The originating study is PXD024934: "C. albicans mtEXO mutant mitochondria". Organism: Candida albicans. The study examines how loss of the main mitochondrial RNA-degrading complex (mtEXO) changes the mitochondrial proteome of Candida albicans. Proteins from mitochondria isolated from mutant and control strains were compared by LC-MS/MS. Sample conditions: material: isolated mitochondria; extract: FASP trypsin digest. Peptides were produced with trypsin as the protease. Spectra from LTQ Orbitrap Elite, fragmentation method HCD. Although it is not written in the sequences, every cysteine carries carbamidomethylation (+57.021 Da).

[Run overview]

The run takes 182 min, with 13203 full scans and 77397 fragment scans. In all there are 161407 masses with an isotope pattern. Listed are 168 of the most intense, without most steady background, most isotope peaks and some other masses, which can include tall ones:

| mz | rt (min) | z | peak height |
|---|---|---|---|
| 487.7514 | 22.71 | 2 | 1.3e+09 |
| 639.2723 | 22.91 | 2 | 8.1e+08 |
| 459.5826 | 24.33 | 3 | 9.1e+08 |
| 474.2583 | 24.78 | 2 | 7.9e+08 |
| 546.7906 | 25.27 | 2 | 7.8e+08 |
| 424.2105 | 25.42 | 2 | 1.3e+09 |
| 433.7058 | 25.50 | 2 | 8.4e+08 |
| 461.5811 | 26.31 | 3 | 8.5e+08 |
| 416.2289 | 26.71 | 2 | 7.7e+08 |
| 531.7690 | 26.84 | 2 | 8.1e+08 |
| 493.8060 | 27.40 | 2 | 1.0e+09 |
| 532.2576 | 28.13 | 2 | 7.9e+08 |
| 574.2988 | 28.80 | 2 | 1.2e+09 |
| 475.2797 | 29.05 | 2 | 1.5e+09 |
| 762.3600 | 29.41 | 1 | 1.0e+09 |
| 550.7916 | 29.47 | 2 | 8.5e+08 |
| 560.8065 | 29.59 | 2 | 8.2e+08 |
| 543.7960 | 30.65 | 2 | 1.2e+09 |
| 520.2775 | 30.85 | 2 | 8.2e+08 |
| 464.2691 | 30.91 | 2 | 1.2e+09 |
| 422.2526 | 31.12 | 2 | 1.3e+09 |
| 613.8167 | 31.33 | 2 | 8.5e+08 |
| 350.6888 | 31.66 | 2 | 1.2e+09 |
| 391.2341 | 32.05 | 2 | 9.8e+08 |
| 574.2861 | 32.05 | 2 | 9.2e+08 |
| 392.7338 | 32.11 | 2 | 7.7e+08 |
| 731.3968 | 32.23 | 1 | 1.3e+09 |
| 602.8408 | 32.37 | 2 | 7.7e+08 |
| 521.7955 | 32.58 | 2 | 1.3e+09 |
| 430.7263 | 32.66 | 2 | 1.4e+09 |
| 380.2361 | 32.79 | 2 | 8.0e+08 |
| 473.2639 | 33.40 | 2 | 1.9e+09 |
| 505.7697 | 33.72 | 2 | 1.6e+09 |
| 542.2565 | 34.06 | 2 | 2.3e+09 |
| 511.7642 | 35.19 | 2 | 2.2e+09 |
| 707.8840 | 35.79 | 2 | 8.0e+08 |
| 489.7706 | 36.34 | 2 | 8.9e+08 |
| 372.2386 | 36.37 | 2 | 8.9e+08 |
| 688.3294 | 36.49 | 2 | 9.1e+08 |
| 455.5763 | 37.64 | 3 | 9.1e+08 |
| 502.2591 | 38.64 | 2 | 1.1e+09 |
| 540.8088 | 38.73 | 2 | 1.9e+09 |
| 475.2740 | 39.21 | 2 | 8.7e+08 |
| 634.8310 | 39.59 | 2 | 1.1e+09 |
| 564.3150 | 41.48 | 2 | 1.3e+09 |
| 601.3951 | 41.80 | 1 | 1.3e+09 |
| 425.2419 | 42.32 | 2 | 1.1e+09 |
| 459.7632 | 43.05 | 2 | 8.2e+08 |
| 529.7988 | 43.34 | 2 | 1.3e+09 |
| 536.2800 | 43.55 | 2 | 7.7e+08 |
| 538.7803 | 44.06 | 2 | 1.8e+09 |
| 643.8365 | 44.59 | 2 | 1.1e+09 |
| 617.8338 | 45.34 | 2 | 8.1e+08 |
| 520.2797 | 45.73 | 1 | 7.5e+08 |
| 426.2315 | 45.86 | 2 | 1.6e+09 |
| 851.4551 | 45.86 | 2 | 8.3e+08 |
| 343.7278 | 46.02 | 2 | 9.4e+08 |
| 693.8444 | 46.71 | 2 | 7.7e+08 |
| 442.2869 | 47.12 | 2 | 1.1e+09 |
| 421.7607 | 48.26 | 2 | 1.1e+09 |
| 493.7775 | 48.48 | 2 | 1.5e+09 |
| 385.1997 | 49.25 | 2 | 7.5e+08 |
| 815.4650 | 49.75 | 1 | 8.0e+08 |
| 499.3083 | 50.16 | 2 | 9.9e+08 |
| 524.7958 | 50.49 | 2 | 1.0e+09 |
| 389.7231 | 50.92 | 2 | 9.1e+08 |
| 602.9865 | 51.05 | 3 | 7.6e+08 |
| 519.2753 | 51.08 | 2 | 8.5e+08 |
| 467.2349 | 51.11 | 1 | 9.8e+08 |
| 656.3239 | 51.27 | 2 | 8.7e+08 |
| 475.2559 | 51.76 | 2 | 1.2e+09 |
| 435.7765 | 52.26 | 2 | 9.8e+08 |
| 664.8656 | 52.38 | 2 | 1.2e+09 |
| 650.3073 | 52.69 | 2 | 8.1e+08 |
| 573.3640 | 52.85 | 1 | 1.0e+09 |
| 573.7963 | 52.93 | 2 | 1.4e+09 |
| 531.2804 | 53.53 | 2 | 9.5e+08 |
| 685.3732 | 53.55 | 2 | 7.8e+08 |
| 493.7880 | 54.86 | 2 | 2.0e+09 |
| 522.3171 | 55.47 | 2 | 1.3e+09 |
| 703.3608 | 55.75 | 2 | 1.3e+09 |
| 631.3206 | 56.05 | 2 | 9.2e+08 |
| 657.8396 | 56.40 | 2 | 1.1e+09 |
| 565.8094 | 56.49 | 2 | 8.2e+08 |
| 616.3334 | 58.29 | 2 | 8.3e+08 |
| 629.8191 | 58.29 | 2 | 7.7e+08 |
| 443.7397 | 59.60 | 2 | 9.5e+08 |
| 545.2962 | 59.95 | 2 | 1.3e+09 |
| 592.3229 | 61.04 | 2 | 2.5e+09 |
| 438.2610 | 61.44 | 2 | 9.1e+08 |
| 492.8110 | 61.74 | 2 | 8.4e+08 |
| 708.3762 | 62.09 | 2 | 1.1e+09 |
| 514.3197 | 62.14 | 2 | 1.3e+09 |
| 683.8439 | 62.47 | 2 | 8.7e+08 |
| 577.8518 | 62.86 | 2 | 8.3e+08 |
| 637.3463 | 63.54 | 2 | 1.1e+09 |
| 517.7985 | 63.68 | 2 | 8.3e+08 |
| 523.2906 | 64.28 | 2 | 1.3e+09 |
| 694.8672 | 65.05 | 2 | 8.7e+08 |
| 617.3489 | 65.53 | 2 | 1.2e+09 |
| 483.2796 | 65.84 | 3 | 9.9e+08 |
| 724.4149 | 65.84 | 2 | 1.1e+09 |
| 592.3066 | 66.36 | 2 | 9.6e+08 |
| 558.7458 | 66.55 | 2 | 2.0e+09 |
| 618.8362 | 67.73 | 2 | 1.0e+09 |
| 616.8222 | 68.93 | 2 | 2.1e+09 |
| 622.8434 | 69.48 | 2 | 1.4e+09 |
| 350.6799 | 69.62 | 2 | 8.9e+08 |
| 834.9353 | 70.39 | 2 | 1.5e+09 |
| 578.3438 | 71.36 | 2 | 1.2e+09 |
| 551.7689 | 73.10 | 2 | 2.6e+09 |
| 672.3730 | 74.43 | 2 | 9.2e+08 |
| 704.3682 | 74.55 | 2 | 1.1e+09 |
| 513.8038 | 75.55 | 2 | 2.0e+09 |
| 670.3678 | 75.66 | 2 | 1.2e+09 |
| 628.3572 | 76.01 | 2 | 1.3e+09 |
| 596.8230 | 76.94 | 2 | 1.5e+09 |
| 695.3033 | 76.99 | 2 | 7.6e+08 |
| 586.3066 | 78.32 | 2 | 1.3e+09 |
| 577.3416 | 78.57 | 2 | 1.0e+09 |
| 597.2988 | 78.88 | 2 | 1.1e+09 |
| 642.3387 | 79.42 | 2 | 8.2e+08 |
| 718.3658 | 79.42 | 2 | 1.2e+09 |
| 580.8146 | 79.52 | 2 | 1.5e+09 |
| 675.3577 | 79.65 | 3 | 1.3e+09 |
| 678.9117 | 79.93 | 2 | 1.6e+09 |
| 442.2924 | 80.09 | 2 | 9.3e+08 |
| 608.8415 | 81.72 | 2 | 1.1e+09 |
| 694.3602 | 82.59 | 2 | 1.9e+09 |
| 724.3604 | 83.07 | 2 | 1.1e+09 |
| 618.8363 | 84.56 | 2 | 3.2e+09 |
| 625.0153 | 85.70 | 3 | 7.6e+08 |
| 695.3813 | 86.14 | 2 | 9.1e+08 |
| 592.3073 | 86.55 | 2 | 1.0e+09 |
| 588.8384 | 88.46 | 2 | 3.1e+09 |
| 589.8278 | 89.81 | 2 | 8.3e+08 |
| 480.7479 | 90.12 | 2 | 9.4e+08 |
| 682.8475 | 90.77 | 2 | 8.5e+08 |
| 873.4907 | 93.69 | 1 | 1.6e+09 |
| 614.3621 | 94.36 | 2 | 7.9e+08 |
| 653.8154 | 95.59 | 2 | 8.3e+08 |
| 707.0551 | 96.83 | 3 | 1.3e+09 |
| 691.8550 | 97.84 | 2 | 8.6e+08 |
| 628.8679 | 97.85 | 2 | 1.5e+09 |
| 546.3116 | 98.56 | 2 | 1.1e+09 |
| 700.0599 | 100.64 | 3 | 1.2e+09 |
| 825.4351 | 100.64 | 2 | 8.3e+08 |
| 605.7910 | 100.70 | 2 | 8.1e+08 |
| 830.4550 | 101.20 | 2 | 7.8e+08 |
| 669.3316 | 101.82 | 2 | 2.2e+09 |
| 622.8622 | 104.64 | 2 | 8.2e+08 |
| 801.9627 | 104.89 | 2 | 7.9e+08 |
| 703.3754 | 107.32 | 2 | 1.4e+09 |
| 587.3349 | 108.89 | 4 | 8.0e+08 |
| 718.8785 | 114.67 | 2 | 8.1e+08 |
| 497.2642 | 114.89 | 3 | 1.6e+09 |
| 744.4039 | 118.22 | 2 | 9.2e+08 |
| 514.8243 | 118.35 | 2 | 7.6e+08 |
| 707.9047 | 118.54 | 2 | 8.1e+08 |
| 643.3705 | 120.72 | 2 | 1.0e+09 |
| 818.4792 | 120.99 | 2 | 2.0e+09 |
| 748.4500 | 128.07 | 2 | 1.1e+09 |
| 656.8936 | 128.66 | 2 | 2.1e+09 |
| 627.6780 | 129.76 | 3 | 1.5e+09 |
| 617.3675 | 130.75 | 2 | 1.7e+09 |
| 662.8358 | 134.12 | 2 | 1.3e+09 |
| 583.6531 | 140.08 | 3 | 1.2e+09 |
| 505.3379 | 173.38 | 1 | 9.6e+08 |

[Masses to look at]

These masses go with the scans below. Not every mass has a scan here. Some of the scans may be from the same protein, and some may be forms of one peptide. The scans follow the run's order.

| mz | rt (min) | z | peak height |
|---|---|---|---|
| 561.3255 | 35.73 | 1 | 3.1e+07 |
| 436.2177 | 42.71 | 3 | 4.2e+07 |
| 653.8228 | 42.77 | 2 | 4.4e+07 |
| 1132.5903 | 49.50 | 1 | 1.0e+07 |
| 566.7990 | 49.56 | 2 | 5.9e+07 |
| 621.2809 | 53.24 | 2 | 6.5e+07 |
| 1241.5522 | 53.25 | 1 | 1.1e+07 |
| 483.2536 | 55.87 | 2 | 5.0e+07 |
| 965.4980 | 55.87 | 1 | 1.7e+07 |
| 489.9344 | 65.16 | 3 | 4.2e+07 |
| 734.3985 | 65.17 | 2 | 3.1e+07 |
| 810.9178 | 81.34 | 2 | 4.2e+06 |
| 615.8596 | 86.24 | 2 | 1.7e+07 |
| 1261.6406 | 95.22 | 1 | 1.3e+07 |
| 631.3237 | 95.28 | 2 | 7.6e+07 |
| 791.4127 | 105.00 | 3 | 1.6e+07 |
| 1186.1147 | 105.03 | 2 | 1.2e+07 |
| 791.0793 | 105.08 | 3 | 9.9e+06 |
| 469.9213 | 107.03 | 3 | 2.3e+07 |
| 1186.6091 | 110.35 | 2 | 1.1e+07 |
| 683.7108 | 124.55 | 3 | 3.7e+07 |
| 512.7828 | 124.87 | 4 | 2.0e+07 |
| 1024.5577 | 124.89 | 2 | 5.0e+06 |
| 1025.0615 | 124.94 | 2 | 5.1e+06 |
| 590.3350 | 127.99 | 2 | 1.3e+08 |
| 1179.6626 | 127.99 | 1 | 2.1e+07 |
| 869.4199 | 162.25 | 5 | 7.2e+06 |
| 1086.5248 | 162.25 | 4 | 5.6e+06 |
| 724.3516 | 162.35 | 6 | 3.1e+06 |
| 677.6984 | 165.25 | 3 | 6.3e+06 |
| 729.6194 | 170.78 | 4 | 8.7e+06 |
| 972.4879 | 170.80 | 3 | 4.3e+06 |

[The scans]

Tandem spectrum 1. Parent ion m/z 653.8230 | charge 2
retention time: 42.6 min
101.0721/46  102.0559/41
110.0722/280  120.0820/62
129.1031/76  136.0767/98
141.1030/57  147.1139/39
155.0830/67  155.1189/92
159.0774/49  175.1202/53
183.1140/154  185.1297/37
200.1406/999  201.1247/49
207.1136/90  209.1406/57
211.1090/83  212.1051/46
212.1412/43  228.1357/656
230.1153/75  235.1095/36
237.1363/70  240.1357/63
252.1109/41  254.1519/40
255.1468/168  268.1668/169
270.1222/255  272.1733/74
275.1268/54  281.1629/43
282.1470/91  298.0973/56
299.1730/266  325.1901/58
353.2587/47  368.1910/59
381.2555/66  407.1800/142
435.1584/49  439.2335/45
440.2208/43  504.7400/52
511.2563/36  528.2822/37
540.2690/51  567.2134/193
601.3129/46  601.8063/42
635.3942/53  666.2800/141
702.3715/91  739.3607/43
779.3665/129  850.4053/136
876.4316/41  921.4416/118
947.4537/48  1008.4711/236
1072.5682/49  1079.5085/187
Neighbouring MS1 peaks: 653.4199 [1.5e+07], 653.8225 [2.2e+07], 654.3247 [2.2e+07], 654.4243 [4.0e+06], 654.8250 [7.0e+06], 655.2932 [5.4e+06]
Fragment annotation:
  270.1222 y2+
  407.1800 y3+
  567.2134 y4+
  666.2800 y5+
  779.3665 y6+
  850.4053 y7+
  921.4416 y8+
  1008.4711 y9+
  504.7400 y9++
  1079.5085 y10+
  228.1357 b2+
  299.1730 b3+
  528.2822 b6+
  252.1109 y2-H2O+
  211.1090 b2-NH3+
  281.1629 b3-H2O+
  282.1470 b3-NH3+
  368.1910 b4-H2O+
  439.2335 b5-H2O+
  440.2208 b5-NH3+
  511.2563 b6-NH3+
  200.1406 a2+
  159.0774 int AS
  185.1297 int LA
  212.1051 int ASA-H2O
  230.1153 int ASA
  275.1268 int HH
  298.0973 int CH
  435.1584 int CHH
  110.0722 imm H
ID: NLASAALVCHHN - almost certain, 99%
Protein: ATP synthase complex assembly protein (CAALFM_C102290CA, A0A1D8PCP8)

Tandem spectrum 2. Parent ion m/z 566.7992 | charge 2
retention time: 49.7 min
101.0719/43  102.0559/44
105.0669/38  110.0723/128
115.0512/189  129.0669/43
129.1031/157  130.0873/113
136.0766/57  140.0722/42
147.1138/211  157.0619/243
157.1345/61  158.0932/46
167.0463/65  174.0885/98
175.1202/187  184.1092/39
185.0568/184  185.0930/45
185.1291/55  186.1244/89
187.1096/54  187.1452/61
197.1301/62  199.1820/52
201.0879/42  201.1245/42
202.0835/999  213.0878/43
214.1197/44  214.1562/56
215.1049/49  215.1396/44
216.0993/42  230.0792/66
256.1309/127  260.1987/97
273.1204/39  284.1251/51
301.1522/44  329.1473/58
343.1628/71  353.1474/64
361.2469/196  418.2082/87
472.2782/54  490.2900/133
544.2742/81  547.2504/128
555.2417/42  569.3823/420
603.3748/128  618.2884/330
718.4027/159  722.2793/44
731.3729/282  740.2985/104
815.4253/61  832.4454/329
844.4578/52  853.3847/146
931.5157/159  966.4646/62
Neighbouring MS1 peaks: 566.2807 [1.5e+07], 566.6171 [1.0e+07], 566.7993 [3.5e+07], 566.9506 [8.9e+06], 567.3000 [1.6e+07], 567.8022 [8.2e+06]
Fragment annotation:
  147.1138 y1+
  260.1987 y2+
  361.2469 y3+
  490.2900 y4+
  603.3748 y5+
  718.4027 y6+
  832.4454 y7+
  931.5157 y8+
  202.0835 b2+
  301.1522 b3+
  129.1031 y1-H2O+
  130.0873 y1-NH3+
  472.2782 y4-H2O+
  815.4253 y7-NH3+
  185.0568 b2-NH3+
  284.1251 b3-NH3+
  174.0885 a2+
  186.1244 int NV-CO
  187.1452 int TL-CO
  197.1301 int TL-H2O
  214.1197 int NV
  215.1396 int TL
  230.0792 int ND
  329.1473 int VND
  343.1628 int NDI
  102.0559 imm E
ID: SNVNDIETLK - almost certain, 99%
Protein: ATP synthase complex assembly protein (CAALFM_C102290CA, A0A1D8PCP8)

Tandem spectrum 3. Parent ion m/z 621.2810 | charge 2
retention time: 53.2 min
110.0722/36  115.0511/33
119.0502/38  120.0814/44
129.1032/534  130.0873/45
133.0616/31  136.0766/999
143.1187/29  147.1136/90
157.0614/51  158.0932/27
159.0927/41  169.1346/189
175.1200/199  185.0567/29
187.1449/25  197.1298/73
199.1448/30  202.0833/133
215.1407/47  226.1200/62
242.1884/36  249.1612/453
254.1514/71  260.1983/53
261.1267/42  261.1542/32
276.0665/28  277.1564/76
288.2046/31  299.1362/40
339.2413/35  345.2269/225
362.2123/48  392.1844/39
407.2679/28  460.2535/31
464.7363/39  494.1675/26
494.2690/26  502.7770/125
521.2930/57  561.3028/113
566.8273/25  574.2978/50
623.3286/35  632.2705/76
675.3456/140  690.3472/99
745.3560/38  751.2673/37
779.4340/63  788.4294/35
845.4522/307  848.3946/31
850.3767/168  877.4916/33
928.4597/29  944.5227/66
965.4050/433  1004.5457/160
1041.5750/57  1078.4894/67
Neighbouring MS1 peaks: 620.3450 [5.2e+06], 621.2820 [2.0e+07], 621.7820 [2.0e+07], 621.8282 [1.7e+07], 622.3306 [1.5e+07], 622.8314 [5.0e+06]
Fragment annotation:
  175.1200 y1+
  288.2046 y2+
  345.2269 y3+
  460.2535 y4+
  561.3028 y5+
  690.3472 y6+
  850.3767 y7+
  965.4050 y8+
  1078.4894 y9+
  277.1564 b2+
  392.1844 b3+
  158.0932 y1-NH3+
  249.1612 a2+
  276.0665 int DC
  136.0766 imm Y
ID: YLDCETDGLR - almost certain, 99%
Protein: ATP synthase complex assembly protein (CAALFM_C102290CA, A0A1D8PCP8)

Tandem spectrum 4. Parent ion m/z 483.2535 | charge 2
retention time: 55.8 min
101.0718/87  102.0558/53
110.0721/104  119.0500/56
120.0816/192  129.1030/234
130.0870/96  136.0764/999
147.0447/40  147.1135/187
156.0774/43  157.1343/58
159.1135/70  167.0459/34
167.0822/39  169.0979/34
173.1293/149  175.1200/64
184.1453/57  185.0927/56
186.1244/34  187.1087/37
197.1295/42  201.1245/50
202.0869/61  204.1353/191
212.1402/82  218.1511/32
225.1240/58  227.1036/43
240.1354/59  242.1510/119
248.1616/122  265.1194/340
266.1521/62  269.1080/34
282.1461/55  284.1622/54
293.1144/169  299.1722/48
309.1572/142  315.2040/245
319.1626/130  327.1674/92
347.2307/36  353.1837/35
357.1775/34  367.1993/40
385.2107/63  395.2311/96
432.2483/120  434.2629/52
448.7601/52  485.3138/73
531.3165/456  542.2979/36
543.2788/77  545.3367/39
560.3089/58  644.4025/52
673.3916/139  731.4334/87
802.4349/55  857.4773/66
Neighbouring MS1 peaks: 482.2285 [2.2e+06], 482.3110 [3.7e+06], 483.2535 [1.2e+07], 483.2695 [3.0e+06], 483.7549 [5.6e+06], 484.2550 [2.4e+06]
Fragment annotation:
  147.1135 y1+
  204.1353 y2+
  319.1626 y3+
  432.2483 y4+
  560.3089 y5+
  673.3916 y6+
  802.4349 y7+
  293.1144 b2+
  129.1030 y1-H2O+
  130.0870 y1-NH3+
  186.1244 y2-H2O+
  187.1087 y2-NH3+
  542.2979 y5-H2O+
  543.2788 y5-NH3+
  265.1194 a2+
  357.1775 int QLD
  101.0718 imm Q
  102.0558 imm E
  136.0764 imm Y
ID: YEIQLDGK - almost certain, 99%
Protein: ATP synthase complex assembly protein (CAALFM_C102290CA, A0A1D8PCP8)

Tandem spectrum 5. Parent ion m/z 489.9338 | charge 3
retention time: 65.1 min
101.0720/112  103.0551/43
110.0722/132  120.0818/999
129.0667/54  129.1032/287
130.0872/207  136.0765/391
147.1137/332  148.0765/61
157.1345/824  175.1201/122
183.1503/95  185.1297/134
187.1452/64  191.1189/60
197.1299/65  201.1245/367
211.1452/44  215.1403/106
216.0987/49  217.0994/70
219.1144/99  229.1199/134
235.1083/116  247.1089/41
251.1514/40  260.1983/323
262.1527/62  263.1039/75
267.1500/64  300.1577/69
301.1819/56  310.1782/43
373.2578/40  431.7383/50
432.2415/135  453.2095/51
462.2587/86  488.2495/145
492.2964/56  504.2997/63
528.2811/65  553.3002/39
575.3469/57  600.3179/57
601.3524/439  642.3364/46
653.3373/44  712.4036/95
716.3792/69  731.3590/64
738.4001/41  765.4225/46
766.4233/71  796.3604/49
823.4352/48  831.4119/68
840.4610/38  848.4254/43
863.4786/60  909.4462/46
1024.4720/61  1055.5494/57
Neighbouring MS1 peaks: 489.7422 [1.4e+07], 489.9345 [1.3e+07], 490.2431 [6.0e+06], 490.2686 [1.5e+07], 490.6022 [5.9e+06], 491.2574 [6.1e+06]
Fragment annotation:
  147.1137 y1+
  260.1983 y2+
  462.2587 y4+
  575.3469 y5+
  712.4036 y6+
  840.4610 y7+
  1055.5494 y9+
  528.2811 y9++
  642.3364 y11++
  185.1297 b2+
  300.1577 b3+
  129.1032 y1-H2O+
  130.0872 y1-NH3+
  823.4352 y7-NH3+
  157.1345 a2+
  453.2095 int HLSD
  101.0720 imm Q
  110.0722 imm H
ID: AIDLSQQHLSDLK - almost certain, 99%
Protein: ATP synthase complex assembly protein (CAALFM_C102290CA, A0A1D8PCP8)

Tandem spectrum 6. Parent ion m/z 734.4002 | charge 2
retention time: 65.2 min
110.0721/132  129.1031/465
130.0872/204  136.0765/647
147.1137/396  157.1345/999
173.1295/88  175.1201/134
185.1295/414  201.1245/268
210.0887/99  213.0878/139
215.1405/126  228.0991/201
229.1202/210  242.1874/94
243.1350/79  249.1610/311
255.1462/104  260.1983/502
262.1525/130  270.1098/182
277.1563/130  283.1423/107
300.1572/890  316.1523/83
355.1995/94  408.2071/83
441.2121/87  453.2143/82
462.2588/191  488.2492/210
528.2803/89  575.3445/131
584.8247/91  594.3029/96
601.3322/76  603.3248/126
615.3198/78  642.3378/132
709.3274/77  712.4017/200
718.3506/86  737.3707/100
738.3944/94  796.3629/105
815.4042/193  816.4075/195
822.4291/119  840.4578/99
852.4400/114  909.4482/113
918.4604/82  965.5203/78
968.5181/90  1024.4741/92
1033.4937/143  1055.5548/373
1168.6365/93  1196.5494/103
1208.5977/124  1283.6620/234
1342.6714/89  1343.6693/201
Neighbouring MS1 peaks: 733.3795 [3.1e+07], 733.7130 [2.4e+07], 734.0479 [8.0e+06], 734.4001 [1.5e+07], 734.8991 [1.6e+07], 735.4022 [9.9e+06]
Same neutral mass as scan 5, at another charge and at about the same time. Shared peaks include scan 5's y2+, y4+, y5+, y6+, y7+, y9+, y9++ and y11++.
Fragment annotation:
  147.1137 y1+
  260.1983 y2+
  462.2588 y4+
  575.3445 y5+
  712.4017 y6+
  840.4578 y7+
  968.5181 y8+
  1055.5548 y9+
  528.2803 y9++
  1168.6365 y10+
  584.8247 y10++
  1283.6620 y11+
  642.3378 y11++
  185.1295 b2+
  300.1572 b3+
  1208.5977 b11+
  129.1031 y1-H2O+
  130.0872 y1-NH3+
  242.1874 y2-H2O+
  157.1345 a2+
  173.1295 int LS-CO
  201.1245 int LS
  229.1202 int ID
  316.1523 int DLS
  453.2143 int HLSD
  110.0721 imm H
ID: AIDLSQQHLSDLK - almost certain, 99%
Protein: ATP synthase complex assembly protein (CAALFM_C102290CA, A0A1D8PCP8)
Likely also present: GSTVGPDLKPTEVTPDNINSR, 3+, precursor 733.05. Ions: y1+ 175.1201, y2+ 262.1525, y5+ 603.3248, y6+ 718.3506, y7+ 815.4042, y12+ 1342.6714

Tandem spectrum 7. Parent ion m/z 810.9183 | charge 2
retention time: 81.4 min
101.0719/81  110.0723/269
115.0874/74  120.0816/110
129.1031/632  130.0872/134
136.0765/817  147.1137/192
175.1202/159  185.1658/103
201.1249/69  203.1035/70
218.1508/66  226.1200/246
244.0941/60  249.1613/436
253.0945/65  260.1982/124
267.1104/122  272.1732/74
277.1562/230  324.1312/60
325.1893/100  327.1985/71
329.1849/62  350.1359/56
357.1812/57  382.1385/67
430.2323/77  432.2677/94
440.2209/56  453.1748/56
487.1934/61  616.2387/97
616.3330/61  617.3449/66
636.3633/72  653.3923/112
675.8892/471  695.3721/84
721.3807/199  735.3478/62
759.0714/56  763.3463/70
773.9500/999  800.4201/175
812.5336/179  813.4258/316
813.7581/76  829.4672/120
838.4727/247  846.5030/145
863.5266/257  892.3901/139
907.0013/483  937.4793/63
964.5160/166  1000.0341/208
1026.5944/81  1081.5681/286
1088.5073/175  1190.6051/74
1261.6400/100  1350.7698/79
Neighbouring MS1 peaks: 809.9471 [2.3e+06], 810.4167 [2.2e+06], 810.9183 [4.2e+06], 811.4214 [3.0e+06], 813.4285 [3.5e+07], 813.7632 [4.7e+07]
Fragment annotation:
  147.1137 y1+
  260.1982 y2+
  1190.6051 y10+
  1261.6400 y11+
  695.3721 y12++
  430.2323 b4+
  129.1031 y1-H2O+
  130.0872 y1-NH3+
  203.1035 a2+
ID: TEKAEEMLALEDIK isolated at M+1 - highly likely, 90%
Protein: ATP synthase complex assembly protein (CAALFM_C102290CA, A0A1D8PCP8)

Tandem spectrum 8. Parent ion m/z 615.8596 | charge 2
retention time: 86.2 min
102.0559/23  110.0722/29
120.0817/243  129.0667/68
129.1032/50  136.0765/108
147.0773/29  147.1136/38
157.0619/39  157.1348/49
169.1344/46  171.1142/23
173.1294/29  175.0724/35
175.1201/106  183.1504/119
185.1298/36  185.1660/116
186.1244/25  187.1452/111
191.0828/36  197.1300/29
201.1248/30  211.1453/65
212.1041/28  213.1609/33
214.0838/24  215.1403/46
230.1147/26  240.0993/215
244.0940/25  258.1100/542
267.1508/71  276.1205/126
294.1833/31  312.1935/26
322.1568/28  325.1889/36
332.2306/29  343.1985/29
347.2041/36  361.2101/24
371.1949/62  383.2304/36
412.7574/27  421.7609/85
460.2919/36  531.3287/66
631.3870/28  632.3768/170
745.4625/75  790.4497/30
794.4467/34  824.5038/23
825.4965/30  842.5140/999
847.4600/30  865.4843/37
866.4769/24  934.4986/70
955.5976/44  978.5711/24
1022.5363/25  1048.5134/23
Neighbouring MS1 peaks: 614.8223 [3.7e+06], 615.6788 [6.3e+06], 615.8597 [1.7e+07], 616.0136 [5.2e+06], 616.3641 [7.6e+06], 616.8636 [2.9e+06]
Fragment annotation:
  175.1201 y1+
  347.2041 y3+
  460.2919 y4+
  531.3287 y5+
  632.3768 y6+
  745.4625 y7+
  842.5140 y8+
  421.7609 y8++
  955.5976 y9+
  175.0724 b2+
  276.1205 b3+
  824.5038 y8-H2O+
  412.7574 y8-H2O++
  157.0619 b2-H2O+
  258.1100 b3-H2O+
  371.1949 b4-H2O+
  147.0773 a2+
  157.1348 int AL-CO
  183.1504 int LP-CO
  185.1298 int AL
  187.1452 int TL-CO
  197.1300 int TL-H2O
  211.1453 int LP
  215.1403 int TL
  294.1833 int TLP-H2O
  312.1935 int TLP
  383.2304 int PLTA
ID: SSTLPLTALATR - almost certain, 99%
Protein: ATP synthase complex assembly protein (CAALFM_C102290CA, A0A1D8PCP8)

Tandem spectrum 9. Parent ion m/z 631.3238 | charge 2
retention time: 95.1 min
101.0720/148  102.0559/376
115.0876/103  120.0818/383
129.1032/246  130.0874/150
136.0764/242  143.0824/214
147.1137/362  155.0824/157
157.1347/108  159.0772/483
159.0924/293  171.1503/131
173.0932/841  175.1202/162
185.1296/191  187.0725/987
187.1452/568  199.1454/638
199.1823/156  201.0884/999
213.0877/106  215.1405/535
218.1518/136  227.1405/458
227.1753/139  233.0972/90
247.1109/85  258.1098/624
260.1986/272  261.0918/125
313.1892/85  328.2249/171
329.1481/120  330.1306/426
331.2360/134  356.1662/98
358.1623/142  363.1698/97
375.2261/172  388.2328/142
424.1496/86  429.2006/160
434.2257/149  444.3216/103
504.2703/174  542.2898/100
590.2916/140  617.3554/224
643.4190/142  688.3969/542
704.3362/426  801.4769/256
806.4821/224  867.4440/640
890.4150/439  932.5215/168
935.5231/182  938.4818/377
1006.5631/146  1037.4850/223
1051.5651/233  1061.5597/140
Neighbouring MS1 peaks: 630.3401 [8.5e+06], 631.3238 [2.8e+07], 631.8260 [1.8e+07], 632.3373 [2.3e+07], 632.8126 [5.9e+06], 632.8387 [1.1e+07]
Fragment annotation:
  147.1137 y1+
  260.1986 y2+
  375.2261 y3+
  504.2703 y4+
  617.3554 y5+
  688.3969 y6+
  801.4769 y7+
  932.5215 y8+
  1061.5597 y9+
  201.0884 b2+
  330.1306 b3+
  129.1032 y1-H2O+
  130.0874 y1-NH3+
  173.0932 a2+
  358.1623 int LED
  429.2006 int ALED
  102.0559 imm E
ID: AEEMLALEDIK - almost certain, 99%
Protein: ATP synthase complex assembly protein (CAALFM_C102290CA, A0A1D8PCP8)

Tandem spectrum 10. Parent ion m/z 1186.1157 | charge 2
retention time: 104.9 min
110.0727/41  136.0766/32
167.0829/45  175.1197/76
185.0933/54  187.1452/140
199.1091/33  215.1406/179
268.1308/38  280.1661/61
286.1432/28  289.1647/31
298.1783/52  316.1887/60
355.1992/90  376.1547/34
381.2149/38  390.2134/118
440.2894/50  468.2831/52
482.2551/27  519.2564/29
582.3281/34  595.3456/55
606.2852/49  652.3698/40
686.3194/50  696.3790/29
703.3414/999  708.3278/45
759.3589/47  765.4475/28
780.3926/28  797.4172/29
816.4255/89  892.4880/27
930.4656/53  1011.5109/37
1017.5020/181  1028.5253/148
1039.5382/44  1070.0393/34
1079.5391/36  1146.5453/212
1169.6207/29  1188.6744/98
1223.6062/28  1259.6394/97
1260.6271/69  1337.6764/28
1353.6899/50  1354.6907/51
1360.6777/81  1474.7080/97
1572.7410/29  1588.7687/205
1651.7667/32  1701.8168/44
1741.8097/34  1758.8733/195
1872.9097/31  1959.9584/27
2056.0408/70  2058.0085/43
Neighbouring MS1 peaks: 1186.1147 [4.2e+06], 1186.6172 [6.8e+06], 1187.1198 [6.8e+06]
Fragment annotation:
  175.1197 y1+
  289.1647 y2+
  390.2134 y3+
  519.2564 y4+
  606.2852 y5+
  703.3414 y6+
  816.4255 y7+
  930.4656 y8+
  1017.5020 y9+
  1146.5453 y10+
  1259.6394 y11+
  1360.6777 y12+
  1474.7080 y13+
  1588.7687 y14+
  1758.8733 y16+
  2056.0408 y19+
  1028.5253 y19++
  215.1406 b2+
  316.1887 b3+
  686.3194 y6-NH3+
  1070.0393 y20-H2O++
  298.1783 b3-H2O+
  595.3456 b6-H2O+
  652.3698 b7-H2O+
  765.4475 b8-H2O+
  187.1452 a2+
  167.0829 int PS-H2O
  185.0933 int PS
  199.1091 int TP
  268.1308 int TPS-H2O
  286.1432 int TPS
  355.1992 int PSLG
  468.2831 int PSLGI
  582.3281 int PSLGIN
ID: TLTPSLGINNTIESNIPSETNR - almost certain, 99%
Protein: ATP synthase complex assembly protein (CAALFM_C102290CA, A0A1D8PCP8)

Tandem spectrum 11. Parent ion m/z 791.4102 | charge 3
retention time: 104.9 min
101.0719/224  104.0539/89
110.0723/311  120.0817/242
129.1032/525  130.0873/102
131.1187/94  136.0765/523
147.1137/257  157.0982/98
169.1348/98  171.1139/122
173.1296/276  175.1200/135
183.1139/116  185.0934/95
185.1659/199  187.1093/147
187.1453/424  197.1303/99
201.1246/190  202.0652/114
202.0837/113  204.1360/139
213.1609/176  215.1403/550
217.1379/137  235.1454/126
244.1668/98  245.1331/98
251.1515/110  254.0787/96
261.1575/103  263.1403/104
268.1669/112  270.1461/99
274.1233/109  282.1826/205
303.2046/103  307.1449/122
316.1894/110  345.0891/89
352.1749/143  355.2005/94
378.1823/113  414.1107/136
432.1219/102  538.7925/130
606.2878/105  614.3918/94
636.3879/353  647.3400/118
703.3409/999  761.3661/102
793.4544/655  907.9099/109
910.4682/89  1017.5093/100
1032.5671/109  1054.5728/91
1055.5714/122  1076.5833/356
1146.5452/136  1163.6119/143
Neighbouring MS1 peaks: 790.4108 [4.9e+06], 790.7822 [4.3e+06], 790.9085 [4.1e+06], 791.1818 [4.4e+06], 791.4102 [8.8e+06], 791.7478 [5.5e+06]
Fragment annotation:
  175.1200 y1+
  606.2878 y5+
  703.3409 y6+
  352.1749 y6++
  1017.5093 y9+
  1146.5452 y10+
  215.1403 b2+
  316.1894 b3+
  197.1303 b2-H2O+
  187.1453 a2+
  355.2005 int PSLG
ID: TLTPSLGINNTIESNIPSETNR isolated at M+1 - about even, 45%; or TLTPSLGINN(+0.98)TIESNIPSETNR - less likely, 20%; or TLTPSLGIN(+0.98)NTIESNIPSETNR - less likely, 20%
Deamidation and a 13C precursor both add about 1 Da.
Protein: ATP synthase complex assembly protein (CAALFM_C102290CA, A0A1D8PCP8)

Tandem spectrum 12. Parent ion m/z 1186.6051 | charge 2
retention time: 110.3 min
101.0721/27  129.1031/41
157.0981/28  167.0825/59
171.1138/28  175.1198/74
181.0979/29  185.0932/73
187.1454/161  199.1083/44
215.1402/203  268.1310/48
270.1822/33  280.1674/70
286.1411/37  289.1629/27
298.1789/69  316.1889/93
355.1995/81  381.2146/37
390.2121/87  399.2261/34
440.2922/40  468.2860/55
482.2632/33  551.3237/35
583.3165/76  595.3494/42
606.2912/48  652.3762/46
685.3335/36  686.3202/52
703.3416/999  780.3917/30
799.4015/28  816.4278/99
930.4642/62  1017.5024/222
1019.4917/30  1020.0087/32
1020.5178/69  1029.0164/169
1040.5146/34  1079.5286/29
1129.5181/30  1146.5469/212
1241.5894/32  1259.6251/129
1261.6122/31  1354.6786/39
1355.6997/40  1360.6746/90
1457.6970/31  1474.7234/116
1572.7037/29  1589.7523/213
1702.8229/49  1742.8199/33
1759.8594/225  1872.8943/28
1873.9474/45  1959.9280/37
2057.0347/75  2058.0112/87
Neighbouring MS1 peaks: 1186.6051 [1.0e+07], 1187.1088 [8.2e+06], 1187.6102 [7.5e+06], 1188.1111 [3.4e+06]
Compared with scan 10, this peptide measures about 0.98 Da heavier. Recurring here: scan 10's y6+, y7+, y8+, y9+, y10+, y11+, y12+ and y13+. Shifted by that mass, divided by the ion's charge: that scan's y14+ to 1589.7523, y16+ to 1759.8594, y19+ to 2057.0347, y19++ to 1029.0164.
Fragment annotation:
  175.1198 y1+
  289.1629 y2+
  390.2121 y3+
  606.2912 y5+
  703.3416 y6+
  816.4278 y7+
  930.4642 y8+
  1017.5024 y9+
  1146.5469 y10+
  1259.6251 y11+
  1360.6746 y12+
  1474.7234 y13+
  1589.7523 y14+
  1702.8229 y15+
  1759.8594 y16+
  2057.0347 y19+
  1029.0164 y19++
  1079.5286 y20++
  215.1402 b2+
  316.1889 b3+
  1355.6997 b13+
  685.3335 y6-H2O+
  686.3202 y6-NH3+
  799.4015 y7-NH3+
  1129.5181 y10-NH3+
  1457.6970 y13-NH3+
  1572.7037 y14-NH3+
  1742.8199 y16-NH3+
  1020.0087 y19-H2O++
  1020.5178 y19-NH3++
  298.1789 b3-H2O+
  482.2632 b5-H2O+
  595.3494 b6-H2O+
  652.3762 b7-H2O+
  187.1454 a2+
  157.0981 int PS-CO
  167.0825 int PS-H2O
  171.1138 int LG
  181.0979 int TP-H2O
  185.0932 int PS
  199.1083 int TP
  268.1310 int TPS-H2O
  286.1411 int TPS
  355.1995 int PSLG
  399.2261 int LTPS
  468.2860 int PSLGI
ID: TLTPSLGIN(+0.98)NTIESNIPSETNR - almost certain, 98%
Protein: ATP synthase complex assembly protein (CAALFM_C102290CA, A0A1D8PCP8)

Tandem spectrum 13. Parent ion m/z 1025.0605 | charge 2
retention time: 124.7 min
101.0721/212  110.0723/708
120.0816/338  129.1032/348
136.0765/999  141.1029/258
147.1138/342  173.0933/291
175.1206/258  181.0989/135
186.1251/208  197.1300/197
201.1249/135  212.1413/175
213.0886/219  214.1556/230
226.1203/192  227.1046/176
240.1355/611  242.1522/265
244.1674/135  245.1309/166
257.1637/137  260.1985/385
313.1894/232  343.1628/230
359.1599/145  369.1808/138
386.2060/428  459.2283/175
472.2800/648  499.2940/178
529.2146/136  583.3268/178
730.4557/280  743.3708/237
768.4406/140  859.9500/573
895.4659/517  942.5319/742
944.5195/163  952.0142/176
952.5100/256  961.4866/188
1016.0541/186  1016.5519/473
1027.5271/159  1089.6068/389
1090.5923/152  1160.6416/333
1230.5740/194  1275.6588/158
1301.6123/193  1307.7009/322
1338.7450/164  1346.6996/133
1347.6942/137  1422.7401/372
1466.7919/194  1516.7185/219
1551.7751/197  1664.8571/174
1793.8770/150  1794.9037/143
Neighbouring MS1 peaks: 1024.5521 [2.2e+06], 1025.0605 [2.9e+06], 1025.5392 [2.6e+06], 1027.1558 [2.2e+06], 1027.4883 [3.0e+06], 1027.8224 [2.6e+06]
Fragment annotation:
  147.1138 y1+
  260.1985 y2+
  472.2800 y4+
  1275.6588 y10+
  1346.6996 y11+
  242.1522 b2+
  313.1894 b3+
  129.1032 y1-H2O+
  859.9500 y14-NH3++
  895.4659 y15-NH3++
  952.0142 y16-NH3++
  459.2283 b4-NH3+
  101.0721 a1+
  214.1556 a2+
  1016.0541 parent-NH3++
  110.0723 imm H
  136.0765 imm Y
  952.5100 y16-NH3++ isotope
  1016.5519 parent-NH3++ isotope
  1347.6942 y11+ isotope
ID: QLAYLIAHEWTHLPDIK isolated at M+1 - about even, 55%
Protein: ATP synthase complex assembly protein (CAALFM_C102290CA, A0A1D8PCP8), if the peptide is right

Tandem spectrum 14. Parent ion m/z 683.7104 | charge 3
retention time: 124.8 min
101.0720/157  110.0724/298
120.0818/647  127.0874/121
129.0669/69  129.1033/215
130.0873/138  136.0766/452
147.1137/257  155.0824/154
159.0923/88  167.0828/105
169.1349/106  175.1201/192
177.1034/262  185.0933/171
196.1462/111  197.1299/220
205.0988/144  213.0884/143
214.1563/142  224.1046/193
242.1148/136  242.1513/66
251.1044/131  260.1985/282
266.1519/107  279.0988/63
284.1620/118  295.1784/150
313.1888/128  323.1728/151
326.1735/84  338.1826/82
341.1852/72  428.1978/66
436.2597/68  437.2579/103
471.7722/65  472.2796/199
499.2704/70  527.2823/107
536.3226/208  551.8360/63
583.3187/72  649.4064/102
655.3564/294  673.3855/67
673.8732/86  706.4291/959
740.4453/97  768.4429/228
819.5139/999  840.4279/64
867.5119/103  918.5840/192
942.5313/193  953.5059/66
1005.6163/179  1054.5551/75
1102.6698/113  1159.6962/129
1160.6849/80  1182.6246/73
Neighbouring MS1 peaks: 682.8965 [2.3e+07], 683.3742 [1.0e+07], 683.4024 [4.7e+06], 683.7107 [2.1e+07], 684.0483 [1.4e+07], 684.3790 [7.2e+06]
Fragment annotation:
  147.1137 y1+
  260.1985 y2+
  472.2796 y4+
  242.1513 b2+
  313.1888 b3+
  129.1033 y1-H2O+
  130.0873 y1-NH3+
  295.1784 b3-H2O+
  101.0720 a1+
  214.1563 a2+
  326.1735 int LPD
  110.0724 imm H
  136.0766 imm Y
  159.0923 imm W
ID: QLAYLIAHEWTHLPDIK isolated at M+1 - about even, 50%; or IQRQPTRFDQVSFWLK - less likely, 5%
More than one peptide fits the precursor and some of the fragments.
Protein: ATP synthase complex assembly protein (CAALFM_C102290CA, A0A1D8PCP8), if the peptide is right

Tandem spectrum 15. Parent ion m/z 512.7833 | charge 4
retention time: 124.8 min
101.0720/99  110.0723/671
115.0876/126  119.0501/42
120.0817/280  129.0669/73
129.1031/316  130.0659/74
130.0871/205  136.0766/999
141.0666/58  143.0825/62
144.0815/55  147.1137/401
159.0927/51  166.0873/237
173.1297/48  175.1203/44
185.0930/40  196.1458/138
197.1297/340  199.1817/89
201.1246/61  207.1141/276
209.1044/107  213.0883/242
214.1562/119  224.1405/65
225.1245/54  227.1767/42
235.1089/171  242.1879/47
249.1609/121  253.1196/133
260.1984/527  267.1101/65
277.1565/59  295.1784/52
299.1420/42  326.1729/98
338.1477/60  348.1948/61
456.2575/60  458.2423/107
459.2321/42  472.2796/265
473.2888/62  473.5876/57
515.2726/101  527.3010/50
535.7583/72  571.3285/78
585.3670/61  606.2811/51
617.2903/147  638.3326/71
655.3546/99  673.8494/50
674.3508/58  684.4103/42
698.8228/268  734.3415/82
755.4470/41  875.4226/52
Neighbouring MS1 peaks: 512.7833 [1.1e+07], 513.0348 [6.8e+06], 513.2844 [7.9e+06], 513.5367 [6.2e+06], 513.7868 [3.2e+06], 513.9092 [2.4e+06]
Fragment annotation:
  147.1137 y1+
  260.1984 y2+
  472.2796 y4+
  585.3670 y5+
  638.3326 y10++
  673.8494 y11++
  129.1031 y1-H2O+
  130.0871 y1-NH3+
  242.1879 y2-H2O+
  224.1405 b2-H2O+
  225.1245 b2-NH3+
  295.1784 b3-H2O+
  458.2423 b4-H2O+
  571.3285 b5-H2O+
  684.4103 b6-H2O+
  755.4470 b7-H2O+
  101.0720 a1+
  214.1562 a2+
  185.0930 int PD-CO
  199.1817 int LI-CO
  207.1141 int AY-CO
  209.1044 int AH
  213.0883 int PD
  227.1767 int LI
  235.1089 int AY
  249.1609 int YL-CO
  267.1101 int HE
  277.1565 int YL
  326.1729 int LPD
  338.1477 int AHE
  348.1948 int LAY
  110.0723 imm H
  136.0766 imm Y
  159.0927 imm W
  674.3508 y11++ isotope
ID: QLAYLIAHEWTHLPDIK - highly likely, 90%
Protein: ATP synthase complex assembly protein (CAALFM_C102290CA, A0A1D8PCP8)

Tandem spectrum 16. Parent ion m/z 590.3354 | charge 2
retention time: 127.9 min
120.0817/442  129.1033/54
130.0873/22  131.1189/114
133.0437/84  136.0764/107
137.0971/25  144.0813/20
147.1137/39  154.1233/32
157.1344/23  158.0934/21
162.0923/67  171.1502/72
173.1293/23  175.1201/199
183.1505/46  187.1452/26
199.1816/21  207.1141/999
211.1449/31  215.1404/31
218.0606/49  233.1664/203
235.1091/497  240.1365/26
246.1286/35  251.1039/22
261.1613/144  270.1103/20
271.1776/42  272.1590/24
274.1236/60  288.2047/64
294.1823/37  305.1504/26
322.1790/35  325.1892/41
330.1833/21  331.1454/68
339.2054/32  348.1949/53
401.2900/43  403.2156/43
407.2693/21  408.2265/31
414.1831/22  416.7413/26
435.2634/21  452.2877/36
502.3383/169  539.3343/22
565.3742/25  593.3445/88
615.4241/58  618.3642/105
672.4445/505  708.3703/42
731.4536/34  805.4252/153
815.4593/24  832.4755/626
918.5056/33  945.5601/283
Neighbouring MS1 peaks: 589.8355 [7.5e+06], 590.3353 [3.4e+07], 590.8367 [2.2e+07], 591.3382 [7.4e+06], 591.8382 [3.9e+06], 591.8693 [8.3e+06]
Fragment annotation:
  175.1201 y1+
  288.2047 y2+
  401.2900 y3+
  502.3383 y4+
  615.4241 y5+
  672.4445 y6+
  832.4755 y7+
  416.7413 y7++
  945.5601 y8+
  235.1091 b2+
  348.1949 b3+
  158.0934 y1-NH3+
  271.1776 y2-NH3+
  408.2265 y7-NH3++
  330.1833 b3-H2O+
  207.1141 a2+
  187.1452 int IT-CO
  215.1404 int IT
  218.0606 int CG
  233.1664 int FL-CO
  246.1286 int LC-CO
  261.1613 int FL
  274.1236 int LC
  331.1454 int LCG
  120.0817 imm F
  133.0437 imm C(cam)
ID: SFLCGITLLR - almost certain, 99%
Protein: ATP synthase complex assembly protein (CAALFM_C102290CA, A0A1D8PCP8)

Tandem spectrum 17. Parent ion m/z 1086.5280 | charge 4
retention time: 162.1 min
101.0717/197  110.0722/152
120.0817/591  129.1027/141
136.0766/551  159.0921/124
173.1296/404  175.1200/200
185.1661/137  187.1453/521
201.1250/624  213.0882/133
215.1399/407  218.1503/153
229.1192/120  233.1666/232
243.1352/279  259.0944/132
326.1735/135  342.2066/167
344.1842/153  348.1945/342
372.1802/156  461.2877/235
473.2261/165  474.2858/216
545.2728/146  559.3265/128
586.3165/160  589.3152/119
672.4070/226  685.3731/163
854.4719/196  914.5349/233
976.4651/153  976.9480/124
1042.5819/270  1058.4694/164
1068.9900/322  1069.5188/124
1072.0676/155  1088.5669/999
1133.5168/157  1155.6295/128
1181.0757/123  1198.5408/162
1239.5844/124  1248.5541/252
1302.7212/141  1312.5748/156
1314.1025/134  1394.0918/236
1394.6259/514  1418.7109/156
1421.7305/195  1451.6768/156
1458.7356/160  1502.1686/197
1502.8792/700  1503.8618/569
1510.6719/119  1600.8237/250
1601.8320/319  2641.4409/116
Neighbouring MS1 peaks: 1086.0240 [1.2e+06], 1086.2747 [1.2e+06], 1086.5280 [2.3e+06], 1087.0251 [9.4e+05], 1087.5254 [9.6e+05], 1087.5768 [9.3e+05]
Fragment annotation:
  175.1200 y1+
  474.2858 y3+
  589.3152 y4+
  854.4719 y6+
  1068.9900 y17++
  1133.5168 y18++
  1248.5541 y20++
  1312.5748 y21++
  1394.0918 y22++
  215.1399 b2+
  344.1842 b3+
  473.2261 b4+
  586.3165 b5+
  685.3731 b6+
  326.1735 b3-H2O+
  187.1453 a2+
  342.2066 int ELV
  372.1802 int LEE
  101.0717 imm Q
  110.0722 imm H
  136.0766 imm Y
  159.0921 imm W
ID: TLEELVELGNLETIYQTEEWGEVEDTHDVDKHDWLR isolated at M+2 - more likely than not, 80%
Protein: ATP synthase complex assembly protein (CAALFM_C102290CA, A0A1D8PCP8), if the peptide is right

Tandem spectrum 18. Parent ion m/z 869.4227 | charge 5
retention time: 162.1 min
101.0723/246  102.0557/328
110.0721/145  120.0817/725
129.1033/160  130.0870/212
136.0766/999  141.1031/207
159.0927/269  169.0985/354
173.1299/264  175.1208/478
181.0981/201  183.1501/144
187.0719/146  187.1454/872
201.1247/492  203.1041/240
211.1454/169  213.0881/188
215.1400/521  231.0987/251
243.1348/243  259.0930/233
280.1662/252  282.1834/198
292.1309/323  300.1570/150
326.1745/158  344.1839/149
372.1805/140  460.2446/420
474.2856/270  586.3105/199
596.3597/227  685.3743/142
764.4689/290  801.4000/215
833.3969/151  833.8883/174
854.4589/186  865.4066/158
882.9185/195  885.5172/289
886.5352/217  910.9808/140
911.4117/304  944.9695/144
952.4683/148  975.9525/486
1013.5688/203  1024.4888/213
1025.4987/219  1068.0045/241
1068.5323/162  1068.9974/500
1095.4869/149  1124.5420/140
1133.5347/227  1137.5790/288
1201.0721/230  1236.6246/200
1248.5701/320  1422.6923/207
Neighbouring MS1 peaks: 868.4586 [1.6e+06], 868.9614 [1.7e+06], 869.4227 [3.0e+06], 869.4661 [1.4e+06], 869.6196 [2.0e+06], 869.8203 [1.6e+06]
Fragment annotation:
  175.1208 y1+
  474.2856 y3+
  854.4589 y6+
  833.3969 y13++
  882.9185 y14++
  975.9525 y16++
  1068.9974 y17++
  1133.5347 y18++
  1248.5701 y20++
  215.1400 b2+
  344.1839 b3+
  586.3105 b5+
  685.3743 b6+
  952.4683 y7-NH3+
  326.1745 b3-H2O+
  187.1454 a2+
  865.4066 parent-H2O^5
  300.1570 int ELG
  372.1805 int LEE
  101.0723 imm Q
  102.0557 imm E
  110.0721 imm H
  136.0766 imm Y
  159.0927 imm W
ID: TLEELVELGNLETIYQTEEWGEVEDTHDVDKHDWLR isolated at M+2 - highly likely, 85%
Protein: ATP synthase complex assembly protein (CAALFM_C102290CA, A0A1D8PCP8)

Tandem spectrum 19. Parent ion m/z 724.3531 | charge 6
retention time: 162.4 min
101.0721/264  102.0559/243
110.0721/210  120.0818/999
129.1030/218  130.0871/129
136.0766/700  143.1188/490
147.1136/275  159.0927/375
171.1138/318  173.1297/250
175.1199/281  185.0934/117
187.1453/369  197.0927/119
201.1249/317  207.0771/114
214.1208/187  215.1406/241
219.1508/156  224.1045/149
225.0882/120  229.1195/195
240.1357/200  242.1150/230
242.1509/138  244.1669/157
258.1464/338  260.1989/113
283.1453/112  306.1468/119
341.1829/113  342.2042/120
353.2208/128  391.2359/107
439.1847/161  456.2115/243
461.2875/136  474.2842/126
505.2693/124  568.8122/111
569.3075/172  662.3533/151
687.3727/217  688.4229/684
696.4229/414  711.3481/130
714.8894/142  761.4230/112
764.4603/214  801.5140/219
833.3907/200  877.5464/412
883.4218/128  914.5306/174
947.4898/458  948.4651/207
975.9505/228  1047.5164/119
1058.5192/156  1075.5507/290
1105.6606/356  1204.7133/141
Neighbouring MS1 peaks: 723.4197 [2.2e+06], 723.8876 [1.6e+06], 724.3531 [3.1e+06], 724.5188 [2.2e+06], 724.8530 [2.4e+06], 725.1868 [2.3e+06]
Fragment annotation:
  175.1199 y1+
  474.2842 y3+
  711.3481 y11++
  833.3907 y13++
  975.9505 y16++
  215.1406 b2+
  187.1453 a2+
  101.0721 imm Q
  102.0559 imm E
  110.0721 imm H
  136.0766 imm Y
  159.0927 imm W
ID: TLEELVELGNLETIYQTEEWGEVEDTHDVDKHDWLR - about even, 60%
Protein: ATP synthase complex assembly protein (CAALFM_C102290CA, A0A1D8PCP8), if the peptide is right
Likely also present: GISIQGEVGVDFPK, 2+, precursor 723.39. Ions: y1+ 147.1136, b2+ 171.1138, y2+ 244.1669, b3+ 258.1464, y3+ 391.2359, y6+ 662.3533, y7+ 761.4230, y9+ 947.4898, y10+ 1075.5507

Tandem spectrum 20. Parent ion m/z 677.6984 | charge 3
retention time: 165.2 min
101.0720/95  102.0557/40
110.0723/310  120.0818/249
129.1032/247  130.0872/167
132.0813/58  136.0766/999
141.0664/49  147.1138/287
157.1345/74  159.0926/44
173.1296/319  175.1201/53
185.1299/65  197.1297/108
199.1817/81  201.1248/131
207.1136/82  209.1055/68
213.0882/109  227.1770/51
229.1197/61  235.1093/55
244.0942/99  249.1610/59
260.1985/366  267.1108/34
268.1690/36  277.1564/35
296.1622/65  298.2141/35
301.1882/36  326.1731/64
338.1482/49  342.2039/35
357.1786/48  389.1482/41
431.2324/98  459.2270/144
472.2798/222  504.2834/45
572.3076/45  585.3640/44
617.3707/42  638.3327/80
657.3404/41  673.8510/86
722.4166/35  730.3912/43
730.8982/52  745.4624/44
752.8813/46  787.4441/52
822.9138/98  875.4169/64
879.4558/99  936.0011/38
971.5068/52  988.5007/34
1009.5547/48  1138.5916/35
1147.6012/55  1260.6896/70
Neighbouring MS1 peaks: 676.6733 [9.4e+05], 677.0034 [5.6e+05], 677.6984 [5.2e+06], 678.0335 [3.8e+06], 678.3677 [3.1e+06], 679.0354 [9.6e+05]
Against scan 15, this peptide measures about 17.03 Da lighter. Recurring here: scan 15's y1+, y2+, y4+, y5+, y10++ and y11++.
Fragment annotation:
  147.1138 y1+
  260.1985 y2+
  472.2798 y4+
  585.3640 y5+
  1009.5547 y8+
  1138.5916 y9+
  638.3327 y10++
  673.8510 y11++
  730.3912 y12++
  296.1622 b3+
  459.2270 b4+
  572.3076 b5+
  129.1032 y1-H2O+
  130.0872 y1-NH3+
  207.1136 b2-H2O+
  197.1297 a2+
  268.1690 a3+
  431.2324 a4+
  157.1345 int LA-CO
  185.1299 int LA
  199.1817 int LI-CO
  201.1248 int DI-CO
  209.1055 int AH
  213.0882 int PD
  227.1770 int LI
  229.1197 int DI
  235.1093 int AY
  249.1610 int YL-CO
  267.1108 int HE
  277.1564 int YL
  298.2141 int LIA
  326.1731 int LPD
  338.1482 int AHE
  101.0720 imm Q
  102.0557 imm E
  110.0723 imm H
  136.0766 imm Y
  159.0926 imm W
  730.8982 y12++ isotope
ID: (-17.03)-QLAYLIAHEWTHLPDIK - almost certain, 99%
Protein: ATP synthase complex assembly protein (CAALFM_C102290CA, A0A1D8PCP8)

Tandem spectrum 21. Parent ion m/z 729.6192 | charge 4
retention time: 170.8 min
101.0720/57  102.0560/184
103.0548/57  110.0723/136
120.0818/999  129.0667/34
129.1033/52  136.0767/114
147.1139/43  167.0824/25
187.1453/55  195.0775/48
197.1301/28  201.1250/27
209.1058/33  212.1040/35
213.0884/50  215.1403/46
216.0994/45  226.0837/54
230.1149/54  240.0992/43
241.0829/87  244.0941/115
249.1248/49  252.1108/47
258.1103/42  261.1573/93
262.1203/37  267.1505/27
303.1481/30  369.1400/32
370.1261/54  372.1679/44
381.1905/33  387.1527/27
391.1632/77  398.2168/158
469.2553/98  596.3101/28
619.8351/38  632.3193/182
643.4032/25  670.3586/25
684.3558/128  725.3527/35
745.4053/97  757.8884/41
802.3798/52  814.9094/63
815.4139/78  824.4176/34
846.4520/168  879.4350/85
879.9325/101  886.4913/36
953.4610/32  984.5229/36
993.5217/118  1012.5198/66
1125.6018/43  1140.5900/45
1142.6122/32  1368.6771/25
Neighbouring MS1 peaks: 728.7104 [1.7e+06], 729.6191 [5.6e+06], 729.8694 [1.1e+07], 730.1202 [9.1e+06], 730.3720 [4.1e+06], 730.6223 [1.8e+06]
Fragment annotation:
  147.1139 y1+
  261.1573 y2+
  398.2168 y3+
  469.2553 y4+
  632.3193 y5+
  745.4053 y6+
  846.4520 y7+
  993.5217 y8+
  1140.5900 y9+
  258.1103 b2+
  387.1527 b3+
  129.1033 y1-H2O+
  381.1905 y3-NH3+
  240.0992 b2-H2O+
  241.0829 b2-NH3+
  369.1400 b3-H2O+
  370.1261 b3-NH3+
  802.3798 b6-NH3+
  1012.5198 b8-NH3+
  1125.6018 b9-NH3+
  619.8351 b10-H2O++
  1368.6771 b11-NH3+
  684.3558 b11-H2O++
  757.8884 b12-H2O++
  814.9094 b13-H2O++
  879.4350 b14-H2O++
  879.9325 b14-NH3++
  953.4610 b15-NH3++
  101.0720 a1+
  230.1149 a2+
  187.1453 int TI-CO
  197.1301 int TI-H2O
  209.1058 int AH
  215.1403 int TI
  216.0994 int NE-CO
  226.0837 int NE-H2O
  244.0941 int NE
  249.1248 int FT
  252.1108 int HN
  262.1203 int FN
  372.1679 int YAH
  391.1632 int NEF
  102.0560 imm E
  110.0723 imm H
  120.0818 imm F
  136.0767 imm Y
  815.4139 b13-H2O++ isotope
ID: QEEIYRPLINEFNEFFTIYAHNK - almost certain, 99%
Protein: ATP synthase complex assembly protein (CAALFM_C102290CA, A0A1D8PCP8)

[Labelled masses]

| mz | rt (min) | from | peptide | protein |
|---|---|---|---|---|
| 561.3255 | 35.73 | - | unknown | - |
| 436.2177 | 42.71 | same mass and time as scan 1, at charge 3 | NLASAALVCHHN | ATP synthase complex assembly protein (A0A1D8PCP8) |
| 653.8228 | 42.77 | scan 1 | NLASAALVCHHN | ATP synthase complex assembly protein (A0A1D8PCP8) |
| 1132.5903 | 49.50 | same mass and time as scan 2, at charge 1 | SNVNDIETLK | ATP synthase complex assembly protein (A0A1D8PCP8) |
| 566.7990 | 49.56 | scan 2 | SNVNDIETLK | ATP synthase complex assembly protein (A0A1D8PCP8) |
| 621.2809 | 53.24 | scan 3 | YLDCETDGLR | ATP synthase complex assembly protein (A0A1D8PCP8) |
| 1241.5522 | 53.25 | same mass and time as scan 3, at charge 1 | YLDCETDGLR | ATP synthase complex assembly protein (A0A1D8PCP8) |
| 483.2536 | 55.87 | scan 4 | YEIQLDGK | ATP synthase complex assembly protein (A0A1D8PCP8) |
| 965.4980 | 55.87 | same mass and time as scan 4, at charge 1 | YEIQLDGK | ATP synthase complex assembly protein (A0A1D8PCP8) |
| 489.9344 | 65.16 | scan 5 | AIDLSQQHLSDLK | ATP synthase complex assembly protein (A0A1D8PCP8) |
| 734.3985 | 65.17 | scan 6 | AIDLSQQHLSDLK | ATP synthase complex assembly protein (A0A1D8PCP8) |
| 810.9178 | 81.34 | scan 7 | TEKAEEMLALEDIK isolated at M+1 | ATP synthase complex assembly protein (A0A1D8PCP8) |
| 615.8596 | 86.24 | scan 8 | SSTLPLTALATR | ATP synthase complex assembly protein (A0A1D8PCP8) |
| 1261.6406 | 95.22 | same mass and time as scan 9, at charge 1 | AEEMLALEDIK | ATP synthase complex assembly protein (A0A1D8PCP8) |
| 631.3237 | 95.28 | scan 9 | AEEMLALEDIK | ATP synthase complex assembly protein (A0A1D8PCP8) |
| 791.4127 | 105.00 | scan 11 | TLTPSLGINNTIESNIPSETNR isolated at M+1 (uncertain) | ATP synthase complex assembly protein (A0A1D8PCP8) |
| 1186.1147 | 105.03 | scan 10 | TLTPSLGINNTIESNIPSETNR | ATP synthase complex assembly protein (A0A1D8PCP8) |
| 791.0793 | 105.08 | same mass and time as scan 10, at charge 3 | TLTPSLGINNTIESNIPSETNR | ATP synthase complex assembly protein (A0A1D8PCP8) |
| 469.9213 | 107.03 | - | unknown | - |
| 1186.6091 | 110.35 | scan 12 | TLTPSLGIN(+0.98)NTIESNIPSETNR | ATP synthase complex assembly protein (A0A1D8PCP8) |
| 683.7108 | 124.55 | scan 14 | QLAYLIAHEWTHLPDIK isolated at M+1 (uncertain) | ATP synthase complex assembly protein (A0A1D8PCP8), if the peptide is right |
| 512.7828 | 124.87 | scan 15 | QLAYLIAHEWTHLPDIK | ATP synthase complex assembly protein (A0A1D8PCP8) |
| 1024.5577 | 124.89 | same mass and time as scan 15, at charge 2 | QLAYLIAHEWTHLPDIK | ATP synthase complex assembly protein (A0A1D8PCP8) |
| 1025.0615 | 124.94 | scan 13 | QLAYLIAHEWTHLPDIK isolated at M+1 (uncertain) | ATP synthase complex assembly protein (A0A1D8PCP8), if the peptide is right |
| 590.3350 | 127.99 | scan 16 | SFLCGITLLR | ATP synthase complex assembly protein (A0A1D8PCP8) |
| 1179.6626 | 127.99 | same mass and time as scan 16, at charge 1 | SFLCGITLLR | ATP synthase complex assembly protein (A0A1D8PCP8) |
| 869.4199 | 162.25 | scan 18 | TLEELVELGNLETIYQTEEWGEVEDTHDVDKHDWLR isolated at M+2 | ATP synthase complex assembly protein (A0A1D8PCP8) |
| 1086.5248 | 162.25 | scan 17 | TLEELVELGNLETIYQTEEWGEVEDTHDVDKHDWLR isolated at M+2 (uncertain) | ATP synthase complex assembly protein (A0A1D8PCP8), if the peptide is right |
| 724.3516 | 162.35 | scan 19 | TLEELVELGNLETIYQTEEWGEVEDTHDVDKHDWLR (uncertain) | ATP synthase complex assembly protein (A0A1D8PCP8), if the peptide is right |
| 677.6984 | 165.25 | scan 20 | (-17.03)-QLAYLIAHEWTHLPDIK | ATP synthase complex assembly protein (A0A1D8PCP8) |
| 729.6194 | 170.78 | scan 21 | QEEIYRPLINEFNEFFTIYAHNK | ATP synthase complex assembly protein (A0A1D8PCP8) |
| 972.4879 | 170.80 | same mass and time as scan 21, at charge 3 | QEEIYRPLINEFNEFFTIYAHNK | ATP synthase complex assembly protein (A0A1D8PCP8) |

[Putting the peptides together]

- Scans 1, 2, 3, 4, 5, 6, 7, 8, 9, 10, 11, 12, 15, 16, 18, 20 and 21: 13 peptides of ATP synthase complex assembly protein (CAALFM_C102290CA, A0A1D8PCP8). These scans cover residues 84-105, 128-135, 153-169, 172-210, 239-261, 274-283, 319-338 and 356-403 of its 403 residues. Scans 13, 14, 17 and 19 may belong here too.